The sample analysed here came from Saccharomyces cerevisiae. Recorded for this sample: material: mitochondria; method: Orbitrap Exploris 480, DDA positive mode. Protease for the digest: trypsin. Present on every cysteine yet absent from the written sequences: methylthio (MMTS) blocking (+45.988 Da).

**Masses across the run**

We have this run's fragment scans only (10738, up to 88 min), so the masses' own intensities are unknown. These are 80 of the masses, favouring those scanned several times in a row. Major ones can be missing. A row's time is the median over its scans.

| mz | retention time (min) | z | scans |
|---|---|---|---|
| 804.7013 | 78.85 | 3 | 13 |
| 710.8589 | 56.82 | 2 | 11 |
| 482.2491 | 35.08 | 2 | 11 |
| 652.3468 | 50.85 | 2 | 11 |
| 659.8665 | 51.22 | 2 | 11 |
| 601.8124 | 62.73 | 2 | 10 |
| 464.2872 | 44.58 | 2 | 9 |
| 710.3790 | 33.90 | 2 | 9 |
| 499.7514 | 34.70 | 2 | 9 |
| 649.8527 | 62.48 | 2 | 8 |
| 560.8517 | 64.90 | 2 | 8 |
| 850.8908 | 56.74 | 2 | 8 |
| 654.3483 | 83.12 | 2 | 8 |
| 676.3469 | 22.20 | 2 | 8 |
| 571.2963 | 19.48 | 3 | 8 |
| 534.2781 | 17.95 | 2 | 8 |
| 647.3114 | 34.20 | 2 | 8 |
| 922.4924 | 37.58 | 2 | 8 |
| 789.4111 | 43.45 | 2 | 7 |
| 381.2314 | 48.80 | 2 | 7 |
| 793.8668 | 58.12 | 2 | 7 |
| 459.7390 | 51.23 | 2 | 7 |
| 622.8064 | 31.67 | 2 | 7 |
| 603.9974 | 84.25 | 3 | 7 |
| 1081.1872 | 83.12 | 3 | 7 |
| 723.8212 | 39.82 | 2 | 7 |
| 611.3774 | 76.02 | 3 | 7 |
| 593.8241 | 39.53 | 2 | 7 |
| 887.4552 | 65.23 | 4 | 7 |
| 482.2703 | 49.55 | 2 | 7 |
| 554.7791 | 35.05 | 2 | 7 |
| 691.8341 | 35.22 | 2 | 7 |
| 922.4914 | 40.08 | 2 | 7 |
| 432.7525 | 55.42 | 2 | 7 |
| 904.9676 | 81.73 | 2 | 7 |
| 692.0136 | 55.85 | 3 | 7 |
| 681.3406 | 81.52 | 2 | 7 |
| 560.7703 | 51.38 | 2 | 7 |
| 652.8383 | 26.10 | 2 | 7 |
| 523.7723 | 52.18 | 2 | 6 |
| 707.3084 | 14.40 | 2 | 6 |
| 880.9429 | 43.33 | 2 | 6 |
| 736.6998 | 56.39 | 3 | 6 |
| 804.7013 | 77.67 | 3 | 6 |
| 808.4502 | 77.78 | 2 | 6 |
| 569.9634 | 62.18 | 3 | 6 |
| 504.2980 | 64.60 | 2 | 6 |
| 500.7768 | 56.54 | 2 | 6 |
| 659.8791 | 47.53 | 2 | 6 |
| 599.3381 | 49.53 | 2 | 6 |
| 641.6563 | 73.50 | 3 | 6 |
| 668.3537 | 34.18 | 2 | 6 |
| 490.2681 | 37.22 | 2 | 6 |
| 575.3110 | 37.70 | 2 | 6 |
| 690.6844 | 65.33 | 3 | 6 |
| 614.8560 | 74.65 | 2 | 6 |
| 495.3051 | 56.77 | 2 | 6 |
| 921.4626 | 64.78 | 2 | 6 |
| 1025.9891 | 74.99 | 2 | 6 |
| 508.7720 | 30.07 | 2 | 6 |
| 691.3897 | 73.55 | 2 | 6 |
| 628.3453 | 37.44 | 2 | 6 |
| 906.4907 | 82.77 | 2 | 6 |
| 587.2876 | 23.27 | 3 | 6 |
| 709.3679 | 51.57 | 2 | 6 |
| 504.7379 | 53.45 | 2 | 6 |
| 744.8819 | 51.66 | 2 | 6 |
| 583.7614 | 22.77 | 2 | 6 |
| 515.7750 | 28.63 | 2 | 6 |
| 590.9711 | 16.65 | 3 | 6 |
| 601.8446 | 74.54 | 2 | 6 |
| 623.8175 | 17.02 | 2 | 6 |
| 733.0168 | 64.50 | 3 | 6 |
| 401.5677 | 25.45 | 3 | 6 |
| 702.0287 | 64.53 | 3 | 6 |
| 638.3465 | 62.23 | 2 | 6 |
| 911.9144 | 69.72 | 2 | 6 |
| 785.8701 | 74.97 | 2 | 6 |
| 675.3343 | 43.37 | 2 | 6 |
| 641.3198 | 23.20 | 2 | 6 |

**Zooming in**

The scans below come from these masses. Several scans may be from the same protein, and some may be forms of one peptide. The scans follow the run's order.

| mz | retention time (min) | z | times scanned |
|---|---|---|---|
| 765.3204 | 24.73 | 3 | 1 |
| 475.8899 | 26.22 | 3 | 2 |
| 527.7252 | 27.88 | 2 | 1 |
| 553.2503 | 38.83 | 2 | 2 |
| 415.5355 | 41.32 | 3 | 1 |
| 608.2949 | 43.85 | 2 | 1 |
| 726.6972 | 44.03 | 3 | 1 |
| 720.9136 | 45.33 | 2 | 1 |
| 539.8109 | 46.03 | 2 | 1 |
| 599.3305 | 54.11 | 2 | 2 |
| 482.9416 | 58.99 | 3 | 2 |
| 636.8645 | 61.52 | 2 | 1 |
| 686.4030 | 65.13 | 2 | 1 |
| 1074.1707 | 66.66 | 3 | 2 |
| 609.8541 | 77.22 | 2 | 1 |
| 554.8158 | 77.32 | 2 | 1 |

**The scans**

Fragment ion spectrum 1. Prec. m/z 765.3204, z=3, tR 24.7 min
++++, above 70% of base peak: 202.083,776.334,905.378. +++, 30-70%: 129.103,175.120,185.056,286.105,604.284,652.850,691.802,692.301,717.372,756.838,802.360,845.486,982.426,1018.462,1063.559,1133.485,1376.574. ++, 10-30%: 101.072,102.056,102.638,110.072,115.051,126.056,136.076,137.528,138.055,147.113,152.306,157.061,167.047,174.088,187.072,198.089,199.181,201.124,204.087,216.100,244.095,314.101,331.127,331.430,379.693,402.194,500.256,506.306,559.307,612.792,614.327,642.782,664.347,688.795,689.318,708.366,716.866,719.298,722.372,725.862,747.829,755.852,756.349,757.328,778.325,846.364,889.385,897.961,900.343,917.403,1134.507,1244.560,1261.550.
Possible sequences:
* SNEGESTNVDQDIEGDEYHR - 0.99
From: Phospholipase D1 (SPO14, P36126)
Assigned peaks: imm. Q at 101.072; imm. E at 102.056; imm. H at 110.072; imm. Y at 136.076; a2 at 174.088; y1 at 175.120; b2-NH3 at 185.056; int(EG) at 187.072; int(TN-H2O) at 198.089; b2 at 202.083; int(TN) at 216.100; int(NE) at 244.095; b3-NH3 at 314.101; b3 at 331.127; y4 at 604.284; y11(2+) at 688.795; y6 at 776.334; y15(2+) at 889.385; y7 at 905.378; y17(2+) at 982.426; y8 at 1018.462; y9 at 1133.485; y10 at 1261.550; y11 at 1376.574

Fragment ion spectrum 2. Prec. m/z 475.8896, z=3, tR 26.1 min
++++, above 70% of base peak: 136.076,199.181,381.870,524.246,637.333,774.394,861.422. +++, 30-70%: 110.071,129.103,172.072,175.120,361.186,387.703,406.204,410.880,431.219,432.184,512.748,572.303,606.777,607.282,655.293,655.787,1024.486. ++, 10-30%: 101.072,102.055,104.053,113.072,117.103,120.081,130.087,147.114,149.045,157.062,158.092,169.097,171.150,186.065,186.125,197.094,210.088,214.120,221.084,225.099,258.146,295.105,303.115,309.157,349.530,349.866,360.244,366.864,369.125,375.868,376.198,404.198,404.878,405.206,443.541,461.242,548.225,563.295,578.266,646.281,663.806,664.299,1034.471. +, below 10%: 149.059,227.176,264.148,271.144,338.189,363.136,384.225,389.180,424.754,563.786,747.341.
Possible sequences:
* VNGMYSHIYGER - 0.99
From: Protein YIM1 (YIM1, P28625)
Assigned peaks: imm. E at 102.055; imm. M at 104.053; imm. H at 110.071; imm. Y at 136.076; y1-NH3 at 158.092; int(NG) at 172.072; y1 at 175.120; a2 at 186.125; b2-NH3 at 197.094; b2 at 214.120; int(SH) at 225.099; b3 at 271.144; int(NGM) at 303.115; y3 at 361.186; y6(2+) at 387.703; y7(2+) at 431.219; y8(2+) at 512.748; y4 at 524.246; b5-NH3 at 548.225; y9(2+) at 578.266; y10(2+) at 606.777; y10(2+) 13C at 607.282; y5 at 637.333; y11-NH3(2+) at 655.293; y11(2+) at 663.806; y6 at 774.394; y7 at 861.422; y8 at 1024.486

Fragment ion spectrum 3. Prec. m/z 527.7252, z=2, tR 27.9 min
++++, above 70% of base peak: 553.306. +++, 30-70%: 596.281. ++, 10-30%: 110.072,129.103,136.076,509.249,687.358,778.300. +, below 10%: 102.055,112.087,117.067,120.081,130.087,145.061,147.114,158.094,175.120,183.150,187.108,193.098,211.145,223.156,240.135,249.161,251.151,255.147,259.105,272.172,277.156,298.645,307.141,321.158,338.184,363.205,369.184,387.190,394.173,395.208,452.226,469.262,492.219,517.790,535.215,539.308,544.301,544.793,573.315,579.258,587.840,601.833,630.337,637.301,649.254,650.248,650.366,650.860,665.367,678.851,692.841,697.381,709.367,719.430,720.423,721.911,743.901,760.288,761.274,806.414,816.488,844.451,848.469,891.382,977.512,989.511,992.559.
Possible sequences:
* YLENCNPR - 0.99
From: Dolichol-phosphate mannosyltransferase (DPM1, P14020)
Assigned peaks: imm. E at 102.055; imm. R-NH3 at 112.087; imm. Y at 136.076; y1-NH3 at 158.094; y1 at 175.120; a2 at 249.161; y2-NH3 at 255.147; y2 at 272.172; b2 at 277.156; y4 at 535.215; y5 at 649.254; y6-H2O at 760.288; y6-NH3 at 761.274; y6 at 778.300; y7 at 891.382

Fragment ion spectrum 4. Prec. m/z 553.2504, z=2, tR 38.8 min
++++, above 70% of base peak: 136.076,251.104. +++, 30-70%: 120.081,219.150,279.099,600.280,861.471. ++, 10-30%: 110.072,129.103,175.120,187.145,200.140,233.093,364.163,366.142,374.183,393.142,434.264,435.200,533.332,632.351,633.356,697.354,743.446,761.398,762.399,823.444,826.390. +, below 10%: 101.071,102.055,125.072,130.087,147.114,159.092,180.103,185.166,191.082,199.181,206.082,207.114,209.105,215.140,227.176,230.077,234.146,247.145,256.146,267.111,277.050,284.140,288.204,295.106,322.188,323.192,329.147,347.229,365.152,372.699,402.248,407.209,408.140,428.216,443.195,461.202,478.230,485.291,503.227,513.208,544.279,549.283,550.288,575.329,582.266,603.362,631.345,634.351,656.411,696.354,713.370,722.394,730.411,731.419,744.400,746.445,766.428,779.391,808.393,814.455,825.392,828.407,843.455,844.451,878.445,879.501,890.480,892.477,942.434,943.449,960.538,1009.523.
Possible sequences:
* YDWTYTTR - 0.80
From: Type 2A phosphatase activator TIP41 (TIP41, Q12199), if the peptide is right
Assigned peaks: imm. Y at 136.076; imm. W at 159.092; y1 at 175.120; a2 at 251.104; b2 at 279.099; y7 at 942.434
Likely also present: DYEFM(ox)NIR (2+), giving y2 at 288.204; y3 at 402.248; b3 at 408.140; y4 at 549.283; y5 at 696.354; y6 at 825.392

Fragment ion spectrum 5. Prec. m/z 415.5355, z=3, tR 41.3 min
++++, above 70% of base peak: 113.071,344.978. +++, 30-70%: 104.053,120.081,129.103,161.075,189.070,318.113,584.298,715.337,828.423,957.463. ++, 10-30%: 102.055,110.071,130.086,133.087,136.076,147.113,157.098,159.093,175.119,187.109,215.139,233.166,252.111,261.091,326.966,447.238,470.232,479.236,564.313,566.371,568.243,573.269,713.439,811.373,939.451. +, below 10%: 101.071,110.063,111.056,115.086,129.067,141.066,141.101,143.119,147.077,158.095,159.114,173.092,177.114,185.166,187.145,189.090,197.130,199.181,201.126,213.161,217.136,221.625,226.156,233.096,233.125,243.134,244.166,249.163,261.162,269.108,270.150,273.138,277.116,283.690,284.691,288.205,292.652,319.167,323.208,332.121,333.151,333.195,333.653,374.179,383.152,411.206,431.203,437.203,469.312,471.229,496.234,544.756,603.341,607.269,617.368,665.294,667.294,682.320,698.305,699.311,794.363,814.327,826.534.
Possible sequences:
* VGMELMHNWK - 0.99
From: Pleckstrin homology domain protein OPY1 (OPY1, P38271)
Assigned peaks: imm. E at 102.055; imm. M at 104.053; imm. H at 110.071; a2 at 129.103; y1-NH3 at 130.086; y1 at 147.113; b2 at 157.098; imm. W at 159.093; y4(2+) at 292.652; int(GME) at 318.113; y2 at 333.195; int(MEL) at 374.179; int(MHN) at 383.152; y3 at 447.238; y7-H2O(2+) at 470.232; y7(2+) at 479.236; int(LMHN) at 496.234; y8(2+) at 544.756; y9(2+) at 573.269; y4 at 584.298; y5-NH3 at 698.305; y5 at 715.337; y6 at 828.423; y7-H2O at 939.451; y7 at 957.463

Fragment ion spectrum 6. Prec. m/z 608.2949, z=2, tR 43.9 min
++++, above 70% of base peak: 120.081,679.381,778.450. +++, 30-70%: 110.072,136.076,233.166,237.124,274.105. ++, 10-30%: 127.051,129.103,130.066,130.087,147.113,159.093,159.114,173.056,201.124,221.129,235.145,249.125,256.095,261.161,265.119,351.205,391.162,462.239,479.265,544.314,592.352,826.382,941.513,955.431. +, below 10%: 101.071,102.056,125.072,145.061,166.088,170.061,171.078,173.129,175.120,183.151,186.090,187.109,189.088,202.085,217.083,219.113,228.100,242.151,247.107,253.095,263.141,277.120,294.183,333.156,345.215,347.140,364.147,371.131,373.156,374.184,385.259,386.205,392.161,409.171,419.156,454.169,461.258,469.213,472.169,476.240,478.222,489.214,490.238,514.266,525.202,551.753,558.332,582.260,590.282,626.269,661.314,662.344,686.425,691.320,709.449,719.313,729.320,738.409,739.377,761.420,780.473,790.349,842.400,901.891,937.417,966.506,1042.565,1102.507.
Possible sequences:
* LFESLHDHAF - 0.99
From: Dolichol-phosphate mannosyltransferase (DPM1, P14020)
Assigned peaks: imm. E at 102.056; imm. H at 110.072; imm. F at 120.081; y1 at 166.088; y2-H2O at 219.113; a2 at 233.166; y2 at 237.124; b2 at 261.161; y3 at 374.184; y8-H2O(2+) at 469.213; y8(2+) at 478.222; y4 at 489.214; b8(2+) at 490.238; y9(2+) at 551.753; y5 at 626.269; y7 at 826.382; b7 at 842.400; y8-H2O at 937.417; y8 at 955.431; y9 at 1102.507

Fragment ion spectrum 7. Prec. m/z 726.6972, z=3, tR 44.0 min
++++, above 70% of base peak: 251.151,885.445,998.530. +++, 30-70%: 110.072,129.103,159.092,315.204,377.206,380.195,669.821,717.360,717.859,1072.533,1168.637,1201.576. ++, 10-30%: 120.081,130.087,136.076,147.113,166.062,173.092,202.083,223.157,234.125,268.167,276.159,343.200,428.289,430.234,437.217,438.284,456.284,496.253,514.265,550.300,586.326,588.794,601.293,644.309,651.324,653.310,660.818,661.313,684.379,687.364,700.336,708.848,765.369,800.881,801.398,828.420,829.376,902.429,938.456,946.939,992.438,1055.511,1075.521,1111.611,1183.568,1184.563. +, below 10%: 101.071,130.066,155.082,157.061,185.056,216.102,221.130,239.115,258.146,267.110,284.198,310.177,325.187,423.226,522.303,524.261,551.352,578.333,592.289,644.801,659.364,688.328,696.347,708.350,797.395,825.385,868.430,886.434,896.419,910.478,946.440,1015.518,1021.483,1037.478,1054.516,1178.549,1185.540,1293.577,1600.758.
Possible sequences:
* KGTYKPPIDSVYEFDQYK - 0.90
From: Protein YIM1 (YIM1, P28625)
Assigned peaks: imm. Q at 101.071; imm. F at 120.081; y1-H2O at 129.103; y1-NH3 at 130.087; imm. Y at 136.076; y1 at 147.113; y2 at 310.177; b5 at 578.333; y5 at 700.336; y13(2+) at 800.881; y6 at 829.376; y7 at 992.438; b11-H2O at 1168.637; y9 at 1178.549; y10 at 1293.577; y13 at 1600.758

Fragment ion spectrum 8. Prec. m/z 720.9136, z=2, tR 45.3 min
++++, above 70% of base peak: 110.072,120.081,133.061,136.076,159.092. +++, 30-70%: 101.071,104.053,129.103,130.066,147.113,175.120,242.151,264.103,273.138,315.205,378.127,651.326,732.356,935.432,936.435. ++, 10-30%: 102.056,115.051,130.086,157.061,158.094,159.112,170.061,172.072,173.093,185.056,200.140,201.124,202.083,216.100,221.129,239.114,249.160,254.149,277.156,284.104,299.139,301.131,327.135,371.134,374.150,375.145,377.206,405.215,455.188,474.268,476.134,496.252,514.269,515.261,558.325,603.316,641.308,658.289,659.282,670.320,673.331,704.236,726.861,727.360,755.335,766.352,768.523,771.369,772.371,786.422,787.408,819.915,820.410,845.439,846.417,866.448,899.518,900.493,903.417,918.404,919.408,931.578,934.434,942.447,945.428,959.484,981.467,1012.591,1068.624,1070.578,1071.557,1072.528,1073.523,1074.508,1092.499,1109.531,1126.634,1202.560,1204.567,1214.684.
Possible sequences:
* GTLTHYLILNPAK - 0.99
From: Protein YIM1 (YIM1, P28625)
Assigned peaks: imm. H at 110.072; y1-H2O at 129.103; y1-NH3 at 130.086; imm. Y at 136.076; y1 at 147.113; y2-H2O at 200.140; y2-NH3 at 201.124; b3-H2O at 254.149; y3 at 315.205; b6 at 673.331; b7 at 786.422; b8 at 899.518; y8 at 931.578; b9 at 1012.591; y9 at 1068.624; b10 at 1126.634

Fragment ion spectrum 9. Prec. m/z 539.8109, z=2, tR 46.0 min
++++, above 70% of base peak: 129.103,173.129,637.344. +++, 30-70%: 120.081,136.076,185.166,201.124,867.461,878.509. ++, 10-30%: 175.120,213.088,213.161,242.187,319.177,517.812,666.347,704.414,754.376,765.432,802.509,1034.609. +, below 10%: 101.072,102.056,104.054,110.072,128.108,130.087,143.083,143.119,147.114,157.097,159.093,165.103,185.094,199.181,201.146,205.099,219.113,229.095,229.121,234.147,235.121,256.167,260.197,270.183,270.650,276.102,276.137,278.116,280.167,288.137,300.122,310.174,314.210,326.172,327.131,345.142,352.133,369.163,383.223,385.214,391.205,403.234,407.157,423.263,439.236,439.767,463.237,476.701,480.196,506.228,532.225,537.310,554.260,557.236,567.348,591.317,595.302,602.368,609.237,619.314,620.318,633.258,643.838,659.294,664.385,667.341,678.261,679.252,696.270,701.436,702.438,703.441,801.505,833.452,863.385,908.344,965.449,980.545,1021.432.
Possible sequences:
* TVLVENYLK - 0.99
From: [Pyruvate dehydrogenase (acetyl-transferring)] kinase 2, mitochondrial (PKP2, P53170)
Assigned peaks: imm. E at 102.056; y1-H2O at 129.103; y1-NH3 at 130.087; imm. Y at 136.076; y1 at 147.114; a2 at 173.129; b2 at 201.124; y2-H2O at 242.187; y2 at 260.197; b3 at 314.210; int(ENY) at 407.157; y3 at 423.263; int(VENY) at 506.228; y4 at 537.310; y5 at 666.347; y6 at 765.432; y7 at 878.509
Likely also present: FGM(ox)QESPDLVGVLKPHIDR (4+), giving y1 at 175.120; b2 at 205.099; b3 at 352.133; y3 at 403.234; b4 at 480.196; b5 at 609.237; y5 at 637.344; b6 at 696.270; b9 at 1021.432

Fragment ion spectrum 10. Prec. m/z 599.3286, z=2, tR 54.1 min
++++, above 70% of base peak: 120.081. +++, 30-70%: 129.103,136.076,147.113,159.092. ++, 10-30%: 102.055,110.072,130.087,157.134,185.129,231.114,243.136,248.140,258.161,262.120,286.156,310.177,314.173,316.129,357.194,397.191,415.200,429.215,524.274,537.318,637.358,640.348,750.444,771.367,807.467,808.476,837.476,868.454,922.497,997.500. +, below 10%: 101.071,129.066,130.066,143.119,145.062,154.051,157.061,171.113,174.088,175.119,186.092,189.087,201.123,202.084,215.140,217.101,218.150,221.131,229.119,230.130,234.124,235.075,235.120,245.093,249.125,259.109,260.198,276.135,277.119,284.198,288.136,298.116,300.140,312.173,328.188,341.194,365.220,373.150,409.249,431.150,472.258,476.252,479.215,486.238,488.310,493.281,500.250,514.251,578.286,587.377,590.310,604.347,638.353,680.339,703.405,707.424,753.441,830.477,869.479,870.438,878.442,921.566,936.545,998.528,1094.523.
Possible sequences:
* FNVSYVEVIK - 0.99
From: Vacuolar v-SNARE NYV1 (NYV1, Q12255)
Assigned peaks: imm. E at 102.055; imm. F at 120.081; y1-H2O at 129.103; y1-NH3 at 130.087; imm. Y at 136.076; y1 at 147.113; a2 at 234.124; b2-NH3 at 245.093; y2 at 260.198; b2 at 262.120; int(VEV-H2O) at 310.177; int(VEV) at 328.188; int(SYVE) at 479.215; y4 at 488.310; y5 at 587.377; y6 at 750.444; y7 at 837.476; y8 at 936.545
Likely also present: NSEDLFQFAK (2+), giving b2 at 202.084; y2 at 218.150; y3 at 365.220; y4 at 493.281; y5 at 640.348; y7 at 868.454; y8 at 997.500

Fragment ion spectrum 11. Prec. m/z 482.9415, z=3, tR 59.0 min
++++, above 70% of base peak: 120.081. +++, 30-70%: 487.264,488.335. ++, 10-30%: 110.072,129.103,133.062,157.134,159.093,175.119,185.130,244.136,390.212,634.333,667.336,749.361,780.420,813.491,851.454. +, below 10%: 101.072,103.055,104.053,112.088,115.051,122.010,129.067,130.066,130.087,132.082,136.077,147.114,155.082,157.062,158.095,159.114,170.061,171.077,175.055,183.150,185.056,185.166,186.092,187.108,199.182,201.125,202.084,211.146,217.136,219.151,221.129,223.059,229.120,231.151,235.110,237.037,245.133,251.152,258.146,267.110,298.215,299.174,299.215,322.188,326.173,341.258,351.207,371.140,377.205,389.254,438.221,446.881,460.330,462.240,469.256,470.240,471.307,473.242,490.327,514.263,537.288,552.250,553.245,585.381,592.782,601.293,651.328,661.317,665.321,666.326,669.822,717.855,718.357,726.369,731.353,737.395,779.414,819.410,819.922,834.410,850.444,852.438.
Possible sequences:
* KLVFPIDFPSQR - 0.99
From: Signal peptidase complex subunit 1 (SPC1, P46965)
Assigned peaks: imm. Q at 101.072; imm. R-NH3 at 112.088; imm. F at 120.081; y1-NH3 at 158.095; y1 at 175.119; int(PI-CO) at 183.150; int(ID-CO) at 201.125; int(PI) at 211.146; int(ID) at 229.120; y4(2+) at 244.136; int(PID) at 326.173; b3 at 341.258; y3 at 390.212; y4-H2O at 469.256; y4-NH3 at 470.240; int(FPID) at 473.242; y4 at 487.264; b5 at 585.381; y5 at 634.333; y6-H2O at 731.353; y6 at 749.361; b7 at 813.491

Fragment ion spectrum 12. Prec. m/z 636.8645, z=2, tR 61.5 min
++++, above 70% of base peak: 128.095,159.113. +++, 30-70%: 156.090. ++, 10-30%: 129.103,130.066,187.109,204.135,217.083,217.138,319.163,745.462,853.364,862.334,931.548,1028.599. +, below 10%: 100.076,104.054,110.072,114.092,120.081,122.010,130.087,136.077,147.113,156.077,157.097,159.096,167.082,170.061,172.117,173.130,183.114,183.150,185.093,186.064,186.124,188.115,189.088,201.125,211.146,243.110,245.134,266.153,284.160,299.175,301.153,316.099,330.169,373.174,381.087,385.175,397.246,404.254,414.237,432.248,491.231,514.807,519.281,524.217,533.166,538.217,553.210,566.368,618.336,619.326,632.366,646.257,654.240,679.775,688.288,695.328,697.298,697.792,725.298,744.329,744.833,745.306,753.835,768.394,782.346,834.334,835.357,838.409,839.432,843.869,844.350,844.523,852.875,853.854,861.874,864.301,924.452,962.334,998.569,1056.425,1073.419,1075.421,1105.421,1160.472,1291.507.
Possible sequences:
* MLPSVILDSGIK - 0.85
From: Mitochondrial chaperone BCS1 (BCS1, P32839)
Assigned peaks: imm. M at 104.054; y1-H2O at 129.103; y1-NH3 at 130.087; y1 at 147.113; a2 at 217.138; b2 at 245.134; y4 at 404.254; y10(2+) at 514.807; y5 at 519.281; y6 at 632.366; y7 at 745.462; y8 at 844.523; y9 at 931.548; y10 at 1028.599

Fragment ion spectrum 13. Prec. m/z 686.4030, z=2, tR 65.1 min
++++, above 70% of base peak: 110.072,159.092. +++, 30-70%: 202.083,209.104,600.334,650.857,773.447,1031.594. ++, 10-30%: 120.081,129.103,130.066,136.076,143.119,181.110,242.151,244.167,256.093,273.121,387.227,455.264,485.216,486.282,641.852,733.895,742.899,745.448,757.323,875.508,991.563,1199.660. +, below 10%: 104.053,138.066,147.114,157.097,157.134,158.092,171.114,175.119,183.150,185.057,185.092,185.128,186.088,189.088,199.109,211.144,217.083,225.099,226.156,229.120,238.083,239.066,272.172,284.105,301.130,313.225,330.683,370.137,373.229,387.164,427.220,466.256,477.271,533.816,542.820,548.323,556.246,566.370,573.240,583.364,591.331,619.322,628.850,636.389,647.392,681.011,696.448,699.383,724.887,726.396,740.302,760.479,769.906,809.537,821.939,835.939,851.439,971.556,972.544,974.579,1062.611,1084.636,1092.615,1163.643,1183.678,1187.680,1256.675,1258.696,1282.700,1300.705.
Possible sequences:
* IAGVGVDIVYLPR - 0.90
From: Mitochondrial holo-[acyl-carrier-protein] synthase (PPT2, Q12036)
Assigned peaks: imm. Y at 136.076; a2 at 157.134; y1-NH3 at 158.092; y1 at 175.119; b2 at 185.128; b3 at 242.151; y2 at 272.172; y4 at 548.323; y5 at 647.392; y6 at 760.479; y7 at 875.508; y8 at 974.579; y9 at 1031.594; y11 at 1187.680; y12 at 1258.696
Likely also present: GLWYSHMGWMLLKPNPK (3+), giving y1 at 147.114; b2 at 171.114; y2 at 244.167; y4 at 455.264; y5 at 583.364; y6 at 696.448; y10 at 1183.678

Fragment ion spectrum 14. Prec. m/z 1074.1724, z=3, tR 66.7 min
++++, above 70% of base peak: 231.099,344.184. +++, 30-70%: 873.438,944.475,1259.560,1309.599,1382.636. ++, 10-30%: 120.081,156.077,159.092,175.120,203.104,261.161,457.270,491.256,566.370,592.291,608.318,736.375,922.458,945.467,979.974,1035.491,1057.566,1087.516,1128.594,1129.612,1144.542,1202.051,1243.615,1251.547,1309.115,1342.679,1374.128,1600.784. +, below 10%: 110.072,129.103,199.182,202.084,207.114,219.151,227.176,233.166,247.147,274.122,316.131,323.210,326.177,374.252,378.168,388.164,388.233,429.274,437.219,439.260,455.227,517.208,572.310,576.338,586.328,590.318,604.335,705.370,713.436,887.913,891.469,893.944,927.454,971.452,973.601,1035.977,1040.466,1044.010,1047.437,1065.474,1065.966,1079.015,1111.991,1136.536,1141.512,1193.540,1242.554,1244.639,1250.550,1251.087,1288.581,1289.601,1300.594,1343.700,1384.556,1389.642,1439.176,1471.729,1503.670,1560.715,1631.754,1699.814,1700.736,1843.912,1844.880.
Possible sequences:
* TELIFVDDNSQDGSVEEVDALAHQGYNVR - 0.99
From: Dolichol-phosphate mannosyltransferase (DPM1, P14020)
Assigned peaks: imm. H at 110.072; imm. F at 120.081; y1 at 175.120; int(LI-CO) at 199.182; int(NS) at 202.084; a2 at 203.104; int(FV-CO) at 219.151; int(LI) at 227.176; b2 at 231.099; int(IF-CO) at 233.166; int(FV) at 247.147; int(IF) at 261.161; b3-H2O at 326.177; b3 at 344.184; y3 at 388.233; a4 at 429.274; y7(2+) at 437.219; b4-H2O at 439.260; b4 at 457.270; b5-H2O at 586.328; b5 at 604.335; y5 at 608.318; y6 at 736.375; y7 at 873.438; y16(2+) at 893.944; y17(2+) at 922.458; y8-NH3 at 927.454; y8 at 944.475; y18-NH3(2+) at 971.452; y18(2+) at 979.974; y19-NH3(2+) at 1035.491; y19(2+) at 1044.010; y9 at 1057.566; y20-NH3(2+) at 1079.015; y20(2+) at 1087.516; y10 at 1128.594; y21(2+) at 1144.542; y22-NH3(2+) at 1193.540; y22(2+) at 1202.051; y11 at 1243.615; y23-H2O(2+) at 1250.550; y23(2+) at 1259.560; y24-NH3(2+) at 1300.594; y24(2+) at 1309.115; y12 at 1342.679; y25-NH3(2+) at 1374.128; y25(2+) at 1382.636; y26(2+) at 1439.176; y13 at 1471.729; b14-H2O at 1503.670; y14 at 1600.784; y17 at 1843.912

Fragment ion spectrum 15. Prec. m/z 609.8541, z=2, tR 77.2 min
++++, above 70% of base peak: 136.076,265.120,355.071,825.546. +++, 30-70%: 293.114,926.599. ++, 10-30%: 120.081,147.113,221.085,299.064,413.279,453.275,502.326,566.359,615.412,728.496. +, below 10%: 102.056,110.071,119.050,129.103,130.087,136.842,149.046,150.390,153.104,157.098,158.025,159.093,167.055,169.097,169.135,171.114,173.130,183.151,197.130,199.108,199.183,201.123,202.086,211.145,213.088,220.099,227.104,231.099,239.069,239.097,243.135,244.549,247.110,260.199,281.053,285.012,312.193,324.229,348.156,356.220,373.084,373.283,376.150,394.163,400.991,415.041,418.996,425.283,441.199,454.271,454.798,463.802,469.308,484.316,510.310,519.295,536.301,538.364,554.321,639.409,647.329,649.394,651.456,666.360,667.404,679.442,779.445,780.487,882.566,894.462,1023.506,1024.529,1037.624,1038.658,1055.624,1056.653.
Possible sequences:
* YETPLIELLK - 0.99
From: [Pyruvate dehydrogenase (acetyl-transferring)] kinase 2, mitochondrial (PKP2, P53170)
Assigned peaks: imm. E at 102.056; y1-H2O at 129.103; y1-NH3 at 130.087; imm. Y at 136.076; y1 at 147.113; int(TP-CO) at 171.114; int(PL-CO) at 183.151; int(TP) at 199.108; int(PL) at 211.145; int(ET-H2O) at 213.088; int(ET) at 231.099; int(IE) at 243.135; y2 at 260.199; a2 at 265.120; b2 at 293.114; int(TPL) at 312.193; int(PLI) at 324.229; int(LIE) at 356.220; y3 at 373.283; b3-H2O at 376.150; b3 at 394.163; y7(2+) at 413.279; int(PLIE) at 453.275; y8-H2O(2+) at 454.798; y8(2+) at 463.802; int(LIEL) at 469.308; y4-H2O at 484.316; y4 at 502.326; int(PLIEL) at 566.359; y5 at 615.412; int(PLIELL) at 679.442; y6 at 728.496; y7 at 825.546; y8 at 926.599; y9-H2O at 1037.624

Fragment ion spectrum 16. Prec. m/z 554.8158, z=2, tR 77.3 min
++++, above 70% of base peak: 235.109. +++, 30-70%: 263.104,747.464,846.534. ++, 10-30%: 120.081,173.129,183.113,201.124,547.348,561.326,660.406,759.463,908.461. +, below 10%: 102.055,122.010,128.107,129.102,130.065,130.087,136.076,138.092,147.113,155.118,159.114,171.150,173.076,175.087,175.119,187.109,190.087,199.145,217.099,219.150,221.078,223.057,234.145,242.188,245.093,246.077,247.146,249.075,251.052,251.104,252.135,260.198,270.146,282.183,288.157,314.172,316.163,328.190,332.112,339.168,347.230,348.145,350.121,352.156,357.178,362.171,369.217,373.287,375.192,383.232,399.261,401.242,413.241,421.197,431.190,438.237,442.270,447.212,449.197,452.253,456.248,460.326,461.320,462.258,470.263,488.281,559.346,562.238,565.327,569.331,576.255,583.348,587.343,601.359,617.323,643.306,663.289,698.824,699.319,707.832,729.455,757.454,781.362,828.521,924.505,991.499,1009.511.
Possible sequences:
* DFVSLSSILK - 0.99
From: Protein YIM1 (YIM1, P28625)
Assigned peaks: imm. F at 120.081; y1-H2O at 129.102; y1-NH3 at 130.087; y1 at 147.113; int(VS-CO) at 159.114; int(SL-CO) at 173.129; int(SL-H2O) at 183.113; int(VS) at 187.109; int(SL) at 201.124; int(FV-CO) at 219.150; a2 at 235.109; y2-H2O at 242.188; b2-H2O at 245.093; int(FV) at 247.146; y2 at 260.198; b2 at 263.104; int(SLS-H2O) at 270.146; int(SLS) at 288.157; b3 at 362.171; int(SLSS) at 375.192; int(LSSI) at 401.242; b4-H2O at 431.190; y5 at 547.348; y7-H2O at 729.455; y7 at 747.464; y8-H2O at 828.521; y8 at 846.534

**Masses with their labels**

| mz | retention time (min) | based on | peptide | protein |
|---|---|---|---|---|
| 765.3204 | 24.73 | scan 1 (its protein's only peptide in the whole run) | SNEGESTNVDQDIEGDEYHR | SPO14 (rests on one peptide) |
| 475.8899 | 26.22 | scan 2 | VNGMYSHIYGER | YIM1 |
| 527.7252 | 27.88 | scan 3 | YLENCNPR | DPM1 |
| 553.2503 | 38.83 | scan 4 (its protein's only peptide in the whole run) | YDWTYTTR (uncertain) | TIP41, if the peptide is right (rests on one peptide) |
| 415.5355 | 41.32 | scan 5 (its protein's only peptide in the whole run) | VGMELMHNWK | OPY1 (rests on one peptide) |
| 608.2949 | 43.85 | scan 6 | LFESLHDHAF | DPM1 |
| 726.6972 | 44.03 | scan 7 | KGTYKPPIDSVYEFDQYK | YIM1 |
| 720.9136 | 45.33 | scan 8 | GTLTHYLILNPAK | YIM1 |
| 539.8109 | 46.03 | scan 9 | TVLVENYLK | PKP2 |
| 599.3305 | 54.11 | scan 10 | FNVSYVEVIK | NYV1 |
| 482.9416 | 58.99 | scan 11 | KLVFPIDFPSQR | SPC1 |
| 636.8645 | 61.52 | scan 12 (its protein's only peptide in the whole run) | MLPSVILDSGIK | BCS1 (rests on one peptide) |
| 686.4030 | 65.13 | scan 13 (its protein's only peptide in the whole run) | IAGVGVDIVYLPR | PPT2 (rests on one peptide) |
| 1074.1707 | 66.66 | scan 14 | TELIFVDDNSQDGSVEEVDALAHQGYNVR | DPM1 |
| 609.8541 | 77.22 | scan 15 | YETPLIELLK | PKP2 |
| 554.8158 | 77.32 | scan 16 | DFVSLSSILK | YIM1 |

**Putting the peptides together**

- Scans 2, 7, 8 and 16: 4 peptides of Protein YIM1 (YIM1, P28625). These scans cover residues 95-119, 288-297 and 328-345 of its 365 residues.
- Scans 3, 6 and 14: 3 peptides of Dolichol-phosphate mannosyltransferase (DPM1, P14020). These scans cover residues 37-65, 108-117 and 168-175 of its 267 residues.
- Scans 9 and 15: 2 peptides of [Pyruvate dehydrogenase (acetyl-transferring)] kinase 2, mitochondrial (PKP2, P53170). These scans cover residues 66-74 and 426-435 of its 491 residues.